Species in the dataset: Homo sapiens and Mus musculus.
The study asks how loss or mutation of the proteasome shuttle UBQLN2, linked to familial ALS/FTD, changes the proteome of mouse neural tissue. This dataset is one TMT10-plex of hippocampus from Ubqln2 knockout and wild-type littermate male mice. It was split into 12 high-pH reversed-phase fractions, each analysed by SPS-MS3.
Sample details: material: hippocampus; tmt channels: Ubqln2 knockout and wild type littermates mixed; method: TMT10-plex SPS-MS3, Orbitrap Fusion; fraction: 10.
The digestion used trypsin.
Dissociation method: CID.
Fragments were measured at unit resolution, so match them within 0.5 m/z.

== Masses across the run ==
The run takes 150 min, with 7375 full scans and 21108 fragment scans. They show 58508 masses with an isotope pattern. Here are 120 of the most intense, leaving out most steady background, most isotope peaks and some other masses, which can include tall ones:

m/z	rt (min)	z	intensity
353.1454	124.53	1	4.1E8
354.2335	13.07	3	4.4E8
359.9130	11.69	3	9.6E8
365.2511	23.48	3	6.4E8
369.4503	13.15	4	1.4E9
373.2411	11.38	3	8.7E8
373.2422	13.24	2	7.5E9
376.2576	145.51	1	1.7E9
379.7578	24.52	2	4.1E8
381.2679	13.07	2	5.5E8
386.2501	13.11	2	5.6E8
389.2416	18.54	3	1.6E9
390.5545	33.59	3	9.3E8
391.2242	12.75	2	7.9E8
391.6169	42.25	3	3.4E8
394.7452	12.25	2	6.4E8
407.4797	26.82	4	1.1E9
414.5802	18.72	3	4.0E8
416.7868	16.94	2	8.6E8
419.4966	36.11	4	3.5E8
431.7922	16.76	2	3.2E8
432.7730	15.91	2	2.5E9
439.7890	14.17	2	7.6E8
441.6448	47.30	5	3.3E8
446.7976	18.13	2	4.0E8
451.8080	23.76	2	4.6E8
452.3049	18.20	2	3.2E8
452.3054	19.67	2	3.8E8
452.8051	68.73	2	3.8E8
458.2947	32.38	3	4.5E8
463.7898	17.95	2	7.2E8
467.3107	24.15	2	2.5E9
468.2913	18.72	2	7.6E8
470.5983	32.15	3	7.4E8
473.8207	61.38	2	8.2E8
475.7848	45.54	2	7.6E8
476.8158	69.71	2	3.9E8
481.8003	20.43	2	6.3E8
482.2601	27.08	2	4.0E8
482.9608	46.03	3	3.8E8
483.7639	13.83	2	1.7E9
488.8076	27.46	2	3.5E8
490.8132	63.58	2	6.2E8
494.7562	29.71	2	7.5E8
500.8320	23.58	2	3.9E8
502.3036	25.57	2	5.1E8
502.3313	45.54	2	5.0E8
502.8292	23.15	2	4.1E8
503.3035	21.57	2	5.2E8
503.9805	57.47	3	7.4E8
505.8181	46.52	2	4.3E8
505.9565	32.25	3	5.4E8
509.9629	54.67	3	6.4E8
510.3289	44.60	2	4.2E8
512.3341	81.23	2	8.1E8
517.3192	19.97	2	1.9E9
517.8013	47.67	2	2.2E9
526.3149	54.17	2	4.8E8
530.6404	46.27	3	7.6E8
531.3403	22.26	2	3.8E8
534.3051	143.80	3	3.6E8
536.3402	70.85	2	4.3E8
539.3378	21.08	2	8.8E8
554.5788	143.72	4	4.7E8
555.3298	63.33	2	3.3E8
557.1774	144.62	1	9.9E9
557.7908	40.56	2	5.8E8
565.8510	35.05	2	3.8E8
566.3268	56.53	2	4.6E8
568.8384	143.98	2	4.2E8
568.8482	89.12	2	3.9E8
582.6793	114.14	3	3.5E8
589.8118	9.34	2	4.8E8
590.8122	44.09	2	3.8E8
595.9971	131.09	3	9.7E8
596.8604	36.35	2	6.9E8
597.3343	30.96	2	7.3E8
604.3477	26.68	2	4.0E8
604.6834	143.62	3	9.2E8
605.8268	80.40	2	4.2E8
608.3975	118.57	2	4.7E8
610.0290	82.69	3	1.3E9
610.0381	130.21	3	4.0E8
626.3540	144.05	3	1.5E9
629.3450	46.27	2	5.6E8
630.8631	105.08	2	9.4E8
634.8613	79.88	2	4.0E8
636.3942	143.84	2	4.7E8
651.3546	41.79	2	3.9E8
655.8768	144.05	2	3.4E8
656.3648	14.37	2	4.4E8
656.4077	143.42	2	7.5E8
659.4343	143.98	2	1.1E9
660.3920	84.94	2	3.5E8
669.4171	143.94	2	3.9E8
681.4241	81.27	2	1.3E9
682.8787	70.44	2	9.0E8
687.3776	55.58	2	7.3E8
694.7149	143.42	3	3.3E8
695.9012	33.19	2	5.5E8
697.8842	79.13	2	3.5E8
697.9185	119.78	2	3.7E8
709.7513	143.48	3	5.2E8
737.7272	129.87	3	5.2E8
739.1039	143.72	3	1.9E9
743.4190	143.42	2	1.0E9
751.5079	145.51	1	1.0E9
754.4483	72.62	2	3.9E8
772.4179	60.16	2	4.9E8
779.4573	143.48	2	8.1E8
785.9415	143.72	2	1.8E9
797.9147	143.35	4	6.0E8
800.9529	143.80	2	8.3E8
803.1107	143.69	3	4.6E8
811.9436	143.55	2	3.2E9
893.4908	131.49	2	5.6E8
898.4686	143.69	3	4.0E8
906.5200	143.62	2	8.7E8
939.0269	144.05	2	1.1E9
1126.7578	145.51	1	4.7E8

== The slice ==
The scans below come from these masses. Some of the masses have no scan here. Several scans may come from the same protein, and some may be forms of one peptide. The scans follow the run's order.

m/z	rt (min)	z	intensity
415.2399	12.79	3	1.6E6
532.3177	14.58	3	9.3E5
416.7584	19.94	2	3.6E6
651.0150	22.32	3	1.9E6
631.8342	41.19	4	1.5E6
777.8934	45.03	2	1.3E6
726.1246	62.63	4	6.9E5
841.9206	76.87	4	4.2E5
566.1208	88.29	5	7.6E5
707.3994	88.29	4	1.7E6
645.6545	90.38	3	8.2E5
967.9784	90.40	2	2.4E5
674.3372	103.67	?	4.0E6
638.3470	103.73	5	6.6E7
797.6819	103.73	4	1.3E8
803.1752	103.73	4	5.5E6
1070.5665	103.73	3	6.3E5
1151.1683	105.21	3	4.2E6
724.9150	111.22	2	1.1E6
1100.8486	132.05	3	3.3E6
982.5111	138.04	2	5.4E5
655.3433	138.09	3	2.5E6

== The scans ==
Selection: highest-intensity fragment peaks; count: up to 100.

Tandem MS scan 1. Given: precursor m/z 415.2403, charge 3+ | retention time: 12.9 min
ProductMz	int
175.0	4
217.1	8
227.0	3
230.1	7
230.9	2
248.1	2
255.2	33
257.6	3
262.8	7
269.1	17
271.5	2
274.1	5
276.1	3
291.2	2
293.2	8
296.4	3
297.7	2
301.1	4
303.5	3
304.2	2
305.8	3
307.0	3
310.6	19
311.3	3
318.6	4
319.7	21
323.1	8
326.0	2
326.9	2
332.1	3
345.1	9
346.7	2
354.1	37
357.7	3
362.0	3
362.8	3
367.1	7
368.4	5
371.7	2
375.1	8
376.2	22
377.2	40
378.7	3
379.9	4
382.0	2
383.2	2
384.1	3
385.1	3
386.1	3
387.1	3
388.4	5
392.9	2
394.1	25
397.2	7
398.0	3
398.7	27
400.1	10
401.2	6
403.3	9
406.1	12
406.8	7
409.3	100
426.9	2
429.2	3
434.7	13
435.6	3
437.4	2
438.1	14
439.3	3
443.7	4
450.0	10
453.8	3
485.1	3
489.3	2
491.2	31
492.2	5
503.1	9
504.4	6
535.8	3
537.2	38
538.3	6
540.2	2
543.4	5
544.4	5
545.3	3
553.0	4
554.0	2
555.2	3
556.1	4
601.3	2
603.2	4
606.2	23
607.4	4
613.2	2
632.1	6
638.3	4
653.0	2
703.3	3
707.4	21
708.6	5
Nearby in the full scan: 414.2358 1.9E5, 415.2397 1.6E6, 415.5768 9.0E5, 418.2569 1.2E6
What each peak is: b(3)++ 269.1, b(4)-H2O++ 310.6, b(4)++ 319.7, y(4)-H2O++ 345.1, y(4)++ 354.1, b(1) 367.1, y(1) 376.2, b(5)++ 377.2, prec-H2O+++ 409.3, b(6)++ 434.7, b(2) 438.1, y(2) 491.2, y(2) M+1 492.2, b(3) 537.2, b(3) M+1 538.3, y(3) 606.2, y(3) M+1 607.4, b(4) 638.3, y(4) 707.4
Possible peptides: {"[TMT6plex]-HAVTDDK[TMT6plex]": 0.95}
Protein: PHD finger protein 3 (Phf3, B2RQG2)

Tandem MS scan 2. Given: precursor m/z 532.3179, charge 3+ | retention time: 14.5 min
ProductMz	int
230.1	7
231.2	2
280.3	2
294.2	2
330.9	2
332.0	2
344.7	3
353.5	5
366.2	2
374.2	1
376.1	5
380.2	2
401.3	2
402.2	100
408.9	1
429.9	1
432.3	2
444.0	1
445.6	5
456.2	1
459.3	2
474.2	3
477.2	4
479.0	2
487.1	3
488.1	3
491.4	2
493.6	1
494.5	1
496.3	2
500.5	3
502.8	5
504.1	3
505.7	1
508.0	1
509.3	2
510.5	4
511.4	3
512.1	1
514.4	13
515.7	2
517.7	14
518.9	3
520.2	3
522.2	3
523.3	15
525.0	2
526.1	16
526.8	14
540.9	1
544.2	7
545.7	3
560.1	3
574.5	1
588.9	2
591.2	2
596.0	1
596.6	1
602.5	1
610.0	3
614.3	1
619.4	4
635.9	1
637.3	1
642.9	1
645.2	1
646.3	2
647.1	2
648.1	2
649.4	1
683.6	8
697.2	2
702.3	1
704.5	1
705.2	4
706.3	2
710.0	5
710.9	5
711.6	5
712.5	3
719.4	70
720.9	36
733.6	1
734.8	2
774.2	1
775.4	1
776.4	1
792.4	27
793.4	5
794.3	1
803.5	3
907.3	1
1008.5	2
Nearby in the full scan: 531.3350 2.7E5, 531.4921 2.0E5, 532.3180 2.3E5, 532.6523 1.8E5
What each peak is: y(1) 376.1, b(3)++ 402.2, b(5)++ 474.2, y(2) 477.2, b(6)++ 502.8, prec-H2O+++ 526.1, y(5) 705.2, y(5) M+1 706.3, y(6) 792.4, y(6) M+1 793.4, b(3) 803.5
Possible peptides: {"[TMT6plex]-K[TMT6plex]TDSGGNTK[TMT6plex]": 0.99}
Protein: Protein sidekick-2 (Sdk2, Q6V4S5)

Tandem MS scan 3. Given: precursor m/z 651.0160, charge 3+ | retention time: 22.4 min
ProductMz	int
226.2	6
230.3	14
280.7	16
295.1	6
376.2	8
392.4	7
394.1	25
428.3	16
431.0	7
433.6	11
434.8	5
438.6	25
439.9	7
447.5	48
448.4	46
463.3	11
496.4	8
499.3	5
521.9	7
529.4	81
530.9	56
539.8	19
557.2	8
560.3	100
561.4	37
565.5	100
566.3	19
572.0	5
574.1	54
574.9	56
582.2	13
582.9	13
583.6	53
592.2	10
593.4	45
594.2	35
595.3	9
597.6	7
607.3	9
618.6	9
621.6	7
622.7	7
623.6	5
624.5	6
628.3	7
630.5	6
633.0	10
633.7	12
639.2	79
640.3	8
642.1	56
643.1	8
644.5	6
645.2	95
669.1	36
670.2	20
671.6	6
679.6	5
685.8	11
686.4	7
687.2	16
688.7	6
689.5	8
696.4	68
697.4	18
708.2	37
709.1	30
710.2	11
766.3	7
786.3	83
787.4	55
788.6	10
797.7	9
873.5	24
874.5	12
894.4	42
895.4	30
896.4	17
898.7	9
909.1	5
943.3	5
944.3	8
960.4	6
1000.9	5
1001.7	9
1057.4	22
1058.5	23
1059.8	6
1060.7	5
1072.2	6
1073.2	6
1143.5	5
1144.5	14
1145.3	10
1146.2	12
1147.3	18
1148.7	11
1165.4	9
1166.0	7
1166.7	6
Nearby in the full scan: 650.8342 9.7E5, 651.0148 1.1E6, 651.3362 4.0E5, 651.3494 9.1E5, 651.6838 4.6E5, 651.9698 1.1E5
What each peak is: y(3)++ 280.7, y(1) 376.2, b(6)++ 447.5, y(2) 463.3, b(7)++ 496.4, y(8)++ 529.4, b(8)++ 539.8, y(3) 560.3, y(3) M+1 561.4, b(3) 582.2, b(9)++ 583.6, y(9)++ 593.4, y(10)++ 642.1, prec-H2O+++ 645.2, b(4) 669.1, b(4) M+1 670.2, y(11)++ 685.8, b(11)-H2O++ 687.2, y(4) 689.5, b(11)++ 696.4, b(5) 766.3, y(5) 786.3, y(13)++ 797.7, y(6) 873.5, y(6) M+1 874.5, b(6) 894.4, b(6) M+1 895.4, y(7) 960.4, y(8) 1057.4, b(9) 1165.4
Possible peptides: {"[TMT6plex]-QSHSPQPSSPEPSK[TMT6plex]": 0.99}
Protein: Junctophilin-1 (Jph1, Q9ET80)

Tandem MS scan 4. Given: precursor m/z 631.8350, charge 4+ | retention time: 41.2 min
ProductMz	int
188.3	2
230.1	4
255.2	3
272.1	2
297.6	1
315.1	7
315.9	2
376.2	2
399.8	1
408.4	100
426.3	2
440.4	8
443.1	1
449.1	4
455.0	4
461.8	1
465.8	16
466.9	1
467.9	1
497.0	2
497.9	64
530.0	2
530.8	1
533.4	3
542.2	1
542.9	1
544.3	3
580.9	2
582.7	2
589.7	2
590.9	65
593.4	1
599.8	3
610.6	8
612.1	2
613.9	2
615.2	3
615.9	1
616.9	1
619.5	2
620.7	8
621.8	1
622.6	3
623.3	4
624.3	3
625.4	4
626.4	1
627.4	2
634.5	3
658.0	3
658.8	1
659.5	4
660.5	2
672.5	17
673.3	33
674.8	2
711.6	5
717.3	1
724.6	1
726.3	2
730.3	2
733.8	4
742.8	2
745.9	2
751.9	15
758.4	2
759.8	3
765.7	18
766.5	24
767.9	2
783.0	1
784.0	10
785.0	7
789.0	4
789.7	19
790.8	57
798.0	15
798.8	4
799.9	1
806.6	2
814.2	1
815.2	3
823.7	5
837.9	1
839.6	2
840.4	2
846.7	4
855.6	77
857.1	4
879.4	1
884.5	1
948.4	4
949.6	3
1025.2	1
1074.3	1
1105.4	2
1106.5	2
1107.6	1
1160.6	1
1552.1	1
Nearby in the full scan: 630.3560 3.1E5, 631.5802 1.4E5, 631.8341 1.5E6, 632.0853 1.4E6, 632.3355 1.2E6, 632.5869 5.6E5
What each peak is: y(2)-NH3 255.2, y(2) 272.1, y(5)++ 408.4, b(3)++ 440.4, y(10)+++ 449.1, y(6)++ 465.8, b(4)++ 497.9, b(5)++ 533.4, y(8)++ 580.9, b(6)++ 590.9, b(7)++ 634.5, y(10)++ 673.3, y(15)+++ 711.6, y(11)++ 730.3, b(14)+++ 751.9, y(12)++ 765.7, b(15)+++ 784.0, b(10)-H2O++ 789.0, b(10)++ 798.0, y(13)++ 823.7, b(11)++ 855.6, b(13)++ 948.4
Possible peptides: {"[TMT6plex]-YK[TMT6plex]EDADSPTEDGEK[TMT6plex]PR": 0.99}
Protein: E3 ubiquitin-protein ligase MGRN1 (Mgrn1, Q9D074)

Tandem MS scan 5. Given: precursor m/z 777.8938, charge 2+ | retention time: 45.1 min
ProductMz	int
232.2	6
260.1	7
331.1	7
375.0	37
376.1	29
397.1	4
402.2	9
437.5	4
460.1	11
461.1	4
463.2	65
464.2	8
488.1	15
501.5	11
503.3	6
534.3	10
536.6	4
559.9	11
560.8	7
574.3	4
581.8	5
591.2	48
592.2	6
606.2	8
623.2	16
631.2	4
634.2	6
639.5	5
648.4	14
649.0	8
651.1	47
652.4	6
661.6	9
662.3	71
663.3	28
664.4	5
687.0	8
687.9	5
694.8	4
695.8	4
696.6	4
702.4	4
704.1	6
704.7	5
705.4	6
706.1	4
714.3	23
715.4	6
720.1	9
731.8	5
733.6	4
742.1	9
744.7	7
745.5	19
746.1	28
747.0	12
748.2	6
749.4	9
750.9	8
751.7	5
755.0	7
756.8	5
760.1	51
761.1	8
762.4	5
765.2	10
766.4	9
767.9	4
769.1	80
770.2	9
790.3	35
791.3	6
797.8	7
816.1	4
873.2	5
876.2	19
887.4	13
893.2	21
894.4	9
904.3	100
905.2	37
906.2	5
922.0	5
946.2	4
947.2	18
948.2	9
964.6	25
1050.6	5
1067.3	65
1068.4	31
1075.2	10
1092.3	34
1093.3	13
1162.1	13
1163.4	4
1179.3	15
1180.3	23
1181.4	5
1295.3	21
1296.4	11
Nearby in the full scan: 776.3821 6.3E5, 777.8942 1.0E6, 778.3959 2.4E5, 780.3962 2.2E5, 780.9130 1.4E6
What each peak is: b(3) 375.0, y(1) 376.1, a(4) 460.1, y(2) 463.2, y(2) M+1 464.2, b(4) 488.1, y(7)++ 534.3, y(3) 591.2, y(3) M+1 592.2, y(9)++ 648.4, b(5) 651.1, y(4) 662.3, y(4) M+1 663.3, b(6) 765.2, prec-H2O++ 769.1, y(5) 790.3, y(5) M+1 791.3, b(7)-NH3 876.2, b(7) 893.2, y(6) 904.3, y(6) M+1 905.2, b(8)-H2O 946.2, b(8)-NH3 947.2, b(8)-NH3 M+1 948.2, y(7) 1067.3, y(7) M+1 1068.4, b(9)-NH3 1075.2, b(9) 1092.3, b(9) M+1 1093.3, y(8)-NH3 1163.4, b(10) 1179.3, y(8) 1180.3, y(8) M+1 1181.4
Possible peptides: {"C[Carbamidomethyl]VDLYNQAQSK[TMT6plex]": 0.99}
Protein: Growth arrest-specific protein 7 (Gas7, Q60780)

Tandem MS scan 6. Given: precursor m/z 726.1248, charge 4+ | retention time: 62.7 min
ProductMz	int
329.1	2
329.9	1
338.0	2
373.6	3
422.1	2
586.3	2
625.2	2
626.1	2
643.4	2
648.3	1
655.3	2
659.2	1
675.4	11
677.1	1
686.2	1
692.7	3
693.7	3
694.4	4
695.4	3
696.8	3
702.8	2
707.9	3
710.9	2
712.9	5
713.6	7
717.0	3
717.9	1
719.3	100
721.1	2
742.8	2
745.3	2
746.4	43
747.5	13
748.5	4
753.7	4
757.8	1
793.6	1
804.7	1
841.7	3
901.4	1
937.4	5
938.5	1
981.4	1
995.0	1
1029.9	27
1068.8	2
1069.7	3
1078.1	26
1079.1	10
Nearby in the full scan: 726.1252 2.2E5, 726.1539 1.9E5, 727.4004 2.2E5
What each peak is: b(4)-H2O 586.3, y(6) 643.4, b(5) 675.4, y(20)+++ 719.3, b(6) 746.4, b(6) M+1 747.5, y(17)++ 937.4, y(19)++ 1029.9, y(20)++ 1078.1
Possible peptides: {"[TMT6plex]-SVTSAAPPSPATTHQHSLEEPSNGIR via the M+1 peak": 0.90}
Protein: A-kinase anchor protein 5 (Akap5, D3YVF0)

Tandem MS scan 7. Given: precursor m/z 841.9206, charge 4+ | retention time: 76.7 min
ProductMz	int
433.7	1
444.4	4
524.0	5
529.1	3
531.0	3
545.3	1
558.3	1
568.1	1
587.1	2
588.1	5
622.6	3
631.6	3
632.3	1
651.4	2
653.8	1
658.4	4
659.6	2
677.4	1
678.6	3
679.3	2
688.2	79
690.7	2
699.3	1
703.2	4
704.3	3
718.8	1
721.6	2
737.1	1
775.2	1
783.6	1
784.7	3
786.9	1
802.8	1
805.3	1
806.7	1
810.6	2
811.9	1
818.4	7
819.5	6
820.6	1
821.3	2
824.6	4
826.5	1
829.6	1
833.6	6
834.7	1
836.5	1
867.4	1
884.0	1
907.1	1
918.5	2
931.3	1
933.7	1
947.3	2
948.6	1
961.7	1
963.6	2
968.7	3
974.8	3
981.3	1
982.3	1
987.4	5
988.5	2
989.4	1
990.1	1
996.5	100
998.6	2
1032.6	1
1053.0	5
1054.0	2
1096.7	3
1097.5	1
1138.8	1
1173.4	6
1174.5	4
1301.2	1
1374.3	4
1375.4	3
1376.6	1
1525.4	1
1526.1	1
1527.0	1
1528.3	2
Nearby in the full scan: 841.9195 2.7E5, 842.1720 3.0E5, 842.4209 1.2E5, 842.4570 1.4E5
What each peak is: b(3) 529.1, y(5) 531.0, y(13)++ 587.1, y(14)++ 651.4, b(12)++ 688.2, b(20)++ 1096.7, y(13) 1173.4, y(13) M+1 1174.5
Possible peptides: {"[TMT6plex]-DLASTGSQGSQLPPPQAQAQPSGTGGSVSGPDR": 0.90}
Protein: Interferon regulatory factor 2-binding protein 1 (Irf2bp1, Q8R3Y8)

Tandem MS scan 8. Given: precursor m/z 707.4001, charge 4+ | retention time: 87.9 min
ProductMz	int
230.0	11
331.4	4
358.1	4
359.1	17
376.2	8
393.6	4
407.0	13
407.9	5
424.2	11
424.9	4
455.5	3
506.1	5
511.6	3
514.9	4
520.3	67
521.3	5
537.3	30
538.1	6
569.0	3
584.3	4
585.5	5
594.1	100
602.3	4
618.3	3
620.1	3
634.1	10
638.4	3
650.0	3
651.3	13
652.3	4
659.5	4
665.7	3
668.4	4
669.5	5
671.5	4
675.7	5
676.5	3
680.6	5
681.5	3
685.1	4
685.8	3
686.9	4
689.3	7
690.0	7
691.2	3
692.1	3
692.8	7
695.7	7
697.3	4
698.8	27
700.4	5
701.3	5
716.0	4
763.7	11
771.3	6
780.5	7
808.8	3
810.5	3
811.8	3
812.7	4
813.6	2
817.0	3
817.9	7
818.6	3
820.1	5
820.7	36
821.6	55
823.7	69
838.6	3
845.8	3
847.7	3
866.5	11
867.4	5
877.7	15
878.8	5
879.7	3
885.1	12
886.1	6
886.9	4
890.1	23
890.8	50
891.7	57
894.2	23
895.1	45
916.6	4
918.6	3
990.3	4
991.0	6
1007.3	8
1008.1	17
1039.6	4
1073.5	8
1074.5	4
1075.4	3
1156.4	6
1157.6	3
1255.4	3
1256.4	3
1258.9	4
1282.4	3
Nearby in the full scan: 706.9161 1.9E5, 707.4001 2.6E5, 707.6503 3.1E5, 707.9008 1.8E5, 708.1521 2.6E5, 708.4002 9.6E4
What each peak is: b(1) 359.1, y(1) 376.2, b(3)++ 407.0, y(3)++ 424.2, b(5)++ 520.3, y(5)++ 537.3, y(6)++ 594.1, y(7)++ 651.3, b(8)++ 698.8, b(9)++ 763.7, b(10)++ 820.7, y(15)+++ 823.7, b(11)++ 877.7, y(11)++ 894.2, b(5) 1039.6, y(5) 1073.5, y(5) M+1 1074.5
Possible peptides: {"[TMT6plex]-EPK[TMT6plex]PEPMEEDLPENK[TMT6plex]K[TMT6plex]": 0.99}
Protein: Stress-induced-phosphoprotein 1 (Stip1, Q60864)

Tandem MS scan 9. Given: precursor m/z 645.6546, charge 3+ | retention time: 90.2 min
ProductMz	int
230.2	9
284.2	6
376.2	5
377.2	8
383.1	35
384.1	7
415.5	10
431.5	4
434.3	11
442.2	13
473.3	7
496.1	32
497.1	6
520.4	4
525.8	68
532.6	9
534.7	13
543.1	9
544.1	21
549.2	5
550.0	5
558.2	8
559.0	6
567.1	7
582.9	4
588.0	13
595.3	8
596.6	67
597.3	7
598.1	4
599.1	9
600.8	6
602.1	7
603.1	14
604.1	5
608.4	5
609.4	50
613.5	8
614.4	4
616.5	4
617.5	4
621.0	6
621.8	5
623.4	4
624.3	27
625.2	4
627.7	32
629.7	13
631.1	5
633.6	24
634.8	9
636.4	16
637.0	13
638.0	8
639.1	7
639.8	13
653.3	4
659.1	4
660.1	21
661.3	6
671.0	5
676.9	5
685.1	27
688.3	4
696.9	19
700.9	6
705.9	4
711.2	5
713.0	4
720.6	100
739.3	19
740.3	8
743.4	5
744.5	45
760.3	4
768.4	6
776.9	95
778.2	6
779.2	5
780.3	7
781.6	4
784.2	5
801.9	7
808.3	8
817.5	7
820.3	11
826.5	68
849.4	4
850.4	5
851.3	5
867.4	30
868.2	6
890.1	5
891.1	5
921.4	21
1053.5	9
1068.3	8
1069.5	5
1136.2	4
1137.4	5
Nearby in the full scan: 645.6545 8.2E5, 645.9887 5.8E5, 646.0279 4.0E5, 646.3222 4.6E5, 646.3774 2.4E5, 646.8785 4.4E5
What each peak is: y(3) 383.1, y(3) M+1 384.1, y(8)++ 434.3, b(2)-H2O 442.2, y(4) 496.1, y(4) M+1 497.1, b(7)-H2O++ 525.8, b(7)++ 534.7, b(3)-H2O 543.1, y(10)++ 558.2, y(5) 567.1, b(8)++ 599.1, y(6) 624.3, y(6) M+1 625.2, prec-H2O+++ 639.8, b(4) 660.1, b(4) M+1 661.3, b(10)++ 685.1, b(11)++ 720.6, y(7) 739.3, y(7) M+1 740.3, b(12)++ 776.9, b(5) 820.3, b(13)++ 826.5, y(8) 867.4, y(8) M+1 868.2, b(6) 921.4, b(7) 1068.3
Possible peptides: {"[TMT6plex]-TETVC[Carbamidomethyl]TFQDGALVQH": 0.99}
Protein: Fatty acid-binding protein 5 (Fabp5, Q05816)

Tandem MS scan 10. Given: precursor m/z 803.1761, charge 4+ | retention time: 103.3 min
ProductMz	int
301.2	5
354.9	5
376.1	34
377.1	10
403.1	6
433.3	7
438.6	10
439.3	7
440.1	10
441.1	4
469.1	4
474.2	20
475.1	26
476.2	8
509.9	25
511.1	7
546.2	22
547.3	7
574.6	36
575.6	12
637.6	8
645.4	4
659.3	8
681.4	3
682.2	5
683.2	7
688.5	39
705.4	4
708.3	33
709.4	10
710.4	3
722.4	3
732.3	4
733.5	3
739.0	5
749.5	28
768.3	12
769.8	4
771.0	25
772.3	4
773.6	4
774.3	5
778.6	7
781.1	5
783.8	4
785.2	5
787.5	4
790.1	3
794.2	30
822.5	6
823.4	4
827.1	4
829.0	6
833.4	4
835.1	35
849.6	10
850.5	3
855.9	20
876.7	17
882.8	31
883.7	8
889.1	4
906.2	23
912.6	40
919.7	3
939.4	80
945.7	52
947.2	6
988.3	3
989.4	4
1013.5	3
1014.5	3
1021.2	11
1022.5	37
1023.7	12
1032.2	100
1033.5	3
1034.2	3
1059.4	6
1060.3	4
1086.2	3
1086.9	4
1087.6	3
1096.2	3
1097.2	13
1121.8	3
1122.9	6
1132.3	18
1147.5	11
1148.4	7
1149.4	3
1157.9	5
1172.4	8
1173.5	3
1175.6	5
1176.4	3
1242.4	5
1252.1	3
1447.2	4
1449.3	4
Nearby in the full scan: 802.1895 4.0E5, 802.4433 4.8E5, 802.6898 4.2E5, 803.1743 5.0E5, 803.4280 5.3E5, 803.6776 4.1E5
What each peak is: b(1) 301.2, y(1) 376.1, y(1) M+1 377.1, b(8)++ 438.6, b(3) 469.1, b(9)++ 474.2, y(2) 475.1, y(2) M+1 476.2, b(10)++ 509.9, y(3) 546.2, y(3) M+1 547.3, y(4) 645.4, b(6) 708.3, b(6) M+1 709.4, y(5) 732.3, b(16)++ 833.4, y(19)++ 1032.2, y(21)++ 1132.3, b(11) 1147.5, b(11) M+1 1148.4, b(24)++ 1175.6
Possible peptides: {"[TMT6plex]-APAPAAPAAAEPQAEAPAAAASSEQSVAVK[TMT6plex] with a sodium ion in place of a proton (+21.982 Da); the site is not settled": 0.90}
Protein: Brain acid soluble protein 1 (Basp1, Q91XV3)

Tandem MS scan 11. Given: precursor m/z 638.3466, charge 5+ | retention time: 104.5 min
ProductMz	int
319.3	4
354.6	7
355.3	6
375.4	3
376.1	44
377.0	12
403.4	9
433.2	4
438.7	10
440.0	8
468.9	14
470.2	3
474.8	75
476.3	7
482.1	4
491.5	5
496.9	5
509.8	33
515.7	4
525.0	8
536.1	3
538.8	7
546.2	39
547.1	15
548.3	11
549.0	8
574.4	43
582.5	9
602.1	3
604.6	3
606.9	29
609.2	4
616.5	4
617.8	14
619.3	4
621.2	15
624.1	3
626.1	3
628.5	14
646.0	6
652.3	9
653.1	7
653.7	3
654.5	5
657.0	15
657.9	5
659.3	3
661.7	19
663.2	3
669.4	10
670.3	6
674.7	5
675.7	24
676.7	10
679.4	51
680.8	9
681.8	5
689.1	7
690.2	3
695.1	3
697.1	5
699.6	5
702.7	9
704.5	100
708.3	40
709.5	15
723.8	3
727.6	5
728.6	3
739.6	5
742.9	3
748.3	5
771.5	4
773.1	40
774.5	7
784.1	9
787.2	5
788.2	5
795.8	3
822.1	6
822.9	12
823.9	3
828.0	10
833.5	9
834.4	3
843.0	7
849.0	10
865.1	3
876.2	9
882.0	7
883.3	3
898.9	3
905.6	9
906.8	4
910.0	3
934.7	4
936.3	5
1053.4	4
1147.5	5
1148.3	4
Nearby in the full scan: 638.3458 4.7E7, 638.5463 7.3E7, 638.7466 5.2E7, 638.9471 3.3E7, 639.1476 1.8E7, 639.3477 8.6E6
Relative to scan 10, this peptide measures about 21.98 Da lighter. Recurring here: that scan's b(6), b(8)++, y(1) and y(3). Shifted by that mass, divided by the ion's charge: scan 10's b(16)++ to 822.9.
What each peak is: y(1) 376.1, y(1) M+1 377.0, b(8)++ 438.7, y(3) 546.2, y(3) M+1 547.1, b(11)++ 574.4, y(10)++ 617.8, b(5)-H2O 619.3, b(6) 708.3, y(14)++ 773.1, b(16)++ 822.9, b(8) 876.2
Possible peptides: {"[TMT6plex]-APAPAAPAAAEPQAEAPAAAASSEQSVAVK[TMT6plex]": 0.90}
Protein: Brain acid soluble protein 1 (Basp1, Q91XV3)

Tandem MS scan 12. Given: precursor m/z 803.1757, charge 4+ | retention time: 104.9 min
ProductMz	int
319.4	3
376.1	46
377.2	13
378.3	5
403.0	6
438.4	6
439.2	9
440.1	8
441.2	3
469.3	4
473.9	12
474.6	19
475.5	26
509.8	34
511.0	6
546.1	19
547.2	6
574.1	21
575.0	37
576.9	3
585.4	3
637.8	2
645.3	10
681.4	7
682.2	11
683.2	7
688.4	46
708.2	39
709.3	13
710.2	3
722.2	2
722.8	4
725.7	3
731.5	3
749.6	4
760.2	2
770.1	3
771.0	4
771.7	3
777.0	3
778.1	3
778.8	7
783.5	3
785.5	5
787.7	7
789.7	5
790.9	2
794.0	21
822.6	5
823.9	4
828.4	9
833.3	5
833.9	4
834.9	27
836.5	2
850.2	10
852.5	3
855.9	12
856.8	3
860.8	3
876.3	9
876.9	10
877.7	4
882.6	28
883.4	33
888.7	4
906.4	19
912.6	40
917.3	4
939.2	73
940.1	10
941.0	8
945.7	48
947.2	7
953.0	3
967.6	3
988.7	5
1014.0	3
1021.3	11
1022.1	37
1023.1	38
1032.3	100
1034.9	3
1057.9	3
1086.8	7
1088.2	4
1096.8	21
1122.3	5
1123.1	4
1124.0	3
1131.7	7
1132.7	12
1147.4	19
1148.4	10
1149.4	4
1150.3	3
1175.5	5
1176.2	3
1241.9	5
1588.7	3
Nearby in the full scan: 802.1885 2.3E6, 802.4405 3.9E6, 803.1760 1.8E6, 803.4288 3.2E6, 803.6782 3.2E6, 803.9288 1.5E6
What each peak is: y(1) 376.1, y(1) M+1 377.2, b(3) 469.3, y(2) 475.5, b(10)++ 509.8, y(3) 546.1, y(3) M+1 547.2, y(4) 645.3, b(6) 708.2, b(6) M+1 709.3, b(8) 876.3, b(18)++ 906.4, y(19)++ 1032.3, y(20)++ 1096.8, b(11) 1147.4, b(11) M+1 1148.4, b(24)++ 1175.5
Possible peptides: {"[TMT6plex]-APAPAAPAAAEPQAEAPAAAASSEQSVAVK[TMT6plex] with a sodium ion in place of a proton (+21.982 Da) (unlocalised)": 0.40, "anything else": 0.60}
Protein: Brain acid soluble protein 1 (Basp1, Q91XV3), if the peptide is right

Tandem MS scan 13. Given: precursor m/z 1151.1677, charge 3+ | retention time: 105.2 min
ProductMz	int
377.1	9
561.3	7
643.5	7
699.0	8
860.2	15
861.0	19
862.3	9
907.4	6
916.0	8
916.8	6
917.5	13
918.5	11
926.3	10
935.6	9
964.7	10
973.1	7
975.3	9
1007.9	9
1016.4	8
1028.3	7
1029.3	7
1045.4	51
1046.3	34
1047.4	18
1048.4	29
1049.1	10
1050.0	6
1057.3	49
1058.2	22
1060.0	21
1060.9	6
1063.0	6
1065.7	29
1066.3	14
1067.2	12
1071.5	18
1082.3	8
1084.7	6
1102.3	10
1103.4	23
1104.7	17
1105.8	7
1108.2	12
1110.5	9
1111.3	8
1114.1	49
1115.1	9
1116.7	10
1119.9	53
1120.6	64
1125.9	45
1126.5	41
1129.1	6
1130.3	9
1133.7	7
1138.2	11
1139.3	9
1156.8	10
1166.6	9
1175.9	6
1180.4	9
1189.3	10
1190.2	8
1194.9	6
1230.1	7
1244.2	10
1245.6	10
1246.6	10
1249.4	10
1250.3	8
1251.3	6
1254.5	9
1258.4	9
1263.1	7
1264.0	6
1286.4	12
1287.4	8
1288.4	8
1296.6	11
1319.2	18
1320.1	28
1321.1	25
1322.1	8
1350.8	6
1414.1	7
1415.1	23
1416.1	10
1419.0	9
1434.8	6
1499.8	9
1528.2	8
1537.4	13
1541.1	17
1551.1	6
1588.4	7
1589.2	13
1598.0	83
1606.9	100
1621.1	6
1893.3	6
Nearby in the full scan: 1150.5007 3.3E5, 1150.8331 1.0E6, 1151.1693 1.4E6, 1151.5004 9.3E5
What each peak is: -
Possible peptides: none found

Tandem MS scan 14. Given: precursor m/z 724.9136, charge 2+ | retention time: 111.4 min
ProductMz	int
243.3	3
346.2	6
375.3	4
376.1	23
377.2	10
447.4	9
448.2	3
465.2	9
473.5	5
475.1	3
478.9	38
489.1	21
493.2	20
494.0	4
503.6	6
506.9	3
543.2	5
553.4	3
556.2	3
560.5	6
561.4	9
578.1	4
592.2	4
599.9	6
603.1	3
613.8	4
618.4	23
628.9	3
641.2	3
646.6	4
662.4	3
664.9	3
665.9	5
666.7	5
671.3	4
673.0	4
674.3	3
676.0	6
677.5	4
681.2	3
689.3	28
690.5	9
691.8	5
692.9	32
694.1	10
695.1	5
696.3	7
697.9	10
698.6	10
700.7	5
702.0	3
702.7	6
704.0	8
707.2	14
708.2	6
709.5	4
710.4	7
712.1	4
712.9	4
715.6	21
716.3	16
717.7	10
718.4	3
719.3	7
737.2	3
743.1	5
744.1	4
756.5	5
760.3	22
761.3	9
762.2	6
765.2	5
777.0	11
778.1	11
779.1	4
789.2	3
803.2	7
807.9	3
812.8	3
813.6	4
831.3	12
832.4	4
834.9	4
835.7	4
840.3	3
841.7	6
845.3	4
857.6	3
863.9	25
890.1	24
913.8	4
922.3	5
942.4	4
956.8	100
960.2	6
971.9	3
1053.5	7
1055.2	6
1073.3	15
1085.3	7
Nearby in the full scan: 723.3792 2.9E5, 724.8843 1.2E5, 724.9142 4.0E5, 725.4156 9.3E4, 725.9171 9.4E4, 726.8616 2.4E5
What each peak is: y(1) 376.1, y(2) 489.1, y(3) or b(3) 618.4, a(4) 689.3, prec-H2O++ 715.6, b(5) or y(5) 831.3, b(6) 960.2, b(7) 1073.3
Possible peptides: {"[TMT6plex]-MEQVNELK[TMT6plex]": 0.90}
Protein: Stress-induced-phosphoprotein 1 (Stip1, Q60864)

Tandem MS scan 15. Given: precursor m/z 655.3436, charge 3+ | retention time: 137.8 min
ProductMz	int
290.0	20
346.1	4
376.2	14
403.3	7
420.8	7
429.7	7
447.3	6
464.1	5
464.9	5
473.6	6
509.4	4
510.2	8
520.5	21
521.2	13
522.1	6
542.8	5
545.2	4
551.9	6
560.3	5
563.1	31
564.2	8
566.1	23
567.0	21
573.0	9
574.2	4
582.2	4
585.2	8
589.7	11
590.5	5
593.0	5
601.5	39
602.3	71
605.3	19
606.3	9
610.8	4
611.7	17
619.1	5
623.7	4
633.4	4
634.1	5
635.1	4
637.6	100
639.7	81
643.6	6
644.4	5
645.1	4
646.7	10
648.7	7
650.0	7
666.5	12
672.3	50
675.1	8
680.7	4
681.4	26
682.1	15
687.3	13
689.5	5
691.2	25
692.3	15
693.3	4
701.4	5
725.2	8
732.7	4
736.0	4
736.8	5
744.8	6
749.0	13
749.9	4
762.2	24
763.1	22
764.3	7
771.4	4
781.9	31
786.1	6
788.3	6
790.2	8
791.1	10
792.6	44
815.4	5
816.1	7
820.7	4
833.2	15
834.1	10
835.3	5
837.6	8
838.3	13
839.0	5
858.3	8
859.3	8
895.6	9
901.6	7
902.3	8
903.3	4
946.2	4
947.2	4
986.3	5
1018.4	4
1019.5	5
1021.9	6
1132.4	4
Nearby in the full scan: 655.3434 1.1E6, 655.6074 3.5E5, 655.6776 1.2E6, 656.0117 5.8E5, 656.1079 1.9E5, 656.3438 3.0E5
What each peak is: y(2) 290.0, y(4) 563.1, y(4) M+1 564.2, b(8)++ 566.1, b(3) 585.2, y(10)++ 589.7, b(9)++ 602.3, b(10)++ 637.6, y(11)++ 639.7, y(5) 691.2, y(6) 762.2, b(12)++ 781.9, y(7) 833.2, b(13)++ 838.3, b(6) 858.3, b(14)++ 895.6, b(7) 1018.4
Possible peptides: {"[TMT6plex]-EILTTAC[Carbamidomethyl]LAAQC[Carbamidomethyl]IDR": 0.99}
Protein: Myotubularin-related protein 9 (Mtmr9, Q9Z2D0)

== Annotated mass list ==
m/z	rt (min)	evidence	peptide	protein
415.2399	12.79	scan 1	[TMT6plex]-HAVTDDK[TMT6plex]	Phf3
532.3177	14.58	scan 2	[TMT6plex]-K[TMT6plex]TDSGGNTK[TMT6plex]	Sdk2
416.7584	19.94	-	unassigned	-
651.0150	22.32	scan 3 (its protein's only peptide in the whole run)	[TMT6plex]-QSHSPQPSSPEPSK[TMT6plex]	Jph1 (rests on one peptide)
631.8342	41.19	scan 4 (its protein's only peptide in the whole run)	[TMT6plex]-YK[TMT6plex]EDADSPTEDGEK[TMT6plex]PR	Mgrn1 (rests on one peptide)
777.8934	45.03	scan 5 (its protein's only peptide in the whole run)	C[Carbamidomethyl]VDLYNQAQSK[TMT6plex]	Gas7 (rests on one peptide)
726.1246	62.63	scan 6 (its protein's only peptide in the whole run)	[TMT6plex]-SVTSAAPPSPATTHQHSLEEPSNGIR via the M+1 peak	Akap5 (rests on one peptide)
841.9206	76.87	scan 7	[TMT6plex]-DLASTGSQGSQLPPPQAQAQPSGTGGSVSGPDR	Irf2bp1
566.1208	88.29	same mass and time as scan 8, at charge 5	[TMT6plex]-EPK[TMT6plex]PEPMEEDLPENK[TMT6plex]K[TMT6plex]	Stip1
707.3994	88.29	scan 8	[TMT6plex]-EPK[TMT6plex]PEPMEEDLPENK[TMT6plex]K[TMT6plex]	Stip1
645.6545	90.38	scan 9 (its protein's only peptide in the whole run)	[TMT6plex]-TETVC[Carbamidomethyl]TFQDGALVQH	Fabp5 (rests on one peptide)
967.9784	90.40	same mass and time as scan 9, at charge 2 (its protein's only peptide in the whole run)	[TMT6plex]-TETVC[Carbamidomethyl]TFQDGALVQH	Fabp5 (rests on one peptide)
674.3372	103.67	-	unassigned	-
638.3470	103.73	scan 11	[TMT6plex]-APAPAAPAAAEPQAEAPAAAASSEQSVAVK[TMT6plex]	Basp1
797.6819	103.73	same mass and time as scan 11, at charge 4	[TMT6plex]-APAPAAPAAAEPQAEAPAAAASSEQSVAVK[TMT6plex]	Basp1
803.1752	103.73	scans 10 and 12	[TMT6plex]-APAPAAPAAAEPQAEAPAAAASSEQSVAVK[TMT6plex] with a sodium ion in place of a proton (+21.982 Da); the site is not settled	Basp1
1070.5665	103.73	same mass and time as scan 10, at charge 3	[TMT6plex]-APAPAAPAAAEPQAEAPAAAASSEQSVAVK[TMT6plex] and a sodium ion in place of a proton (+21.982 Da), position not fixed by the fragments	Basp1
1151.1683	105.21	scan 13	unassigned	-
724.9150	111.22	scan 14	[TMT6plex]-MEQVNELK[TMT6plex]	Stip1
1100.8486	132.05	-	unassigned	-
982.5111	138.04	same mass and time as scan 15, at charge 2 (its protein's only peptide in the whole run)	[TMT6plex]-EILTTAC[Carbamidomethyl]LAAQC[Carbamidomethyl]IDR	Mtmr9 (rests on one peptide)
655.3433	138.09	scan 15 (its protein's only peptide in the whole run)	[TMT6plex]-EILTTAC[Carbamidomethyl]LAAQC[Carbamidomethyl]IDR	Mtmr9 (rests on one peptide)

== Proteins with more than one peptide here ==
- Scans 8 and 14: 2 peptides of Stress-induced-phosphoprotein 1 (Stip1, Q60864). These scans cover residues 1-8 and 208-223 of its 543 residues.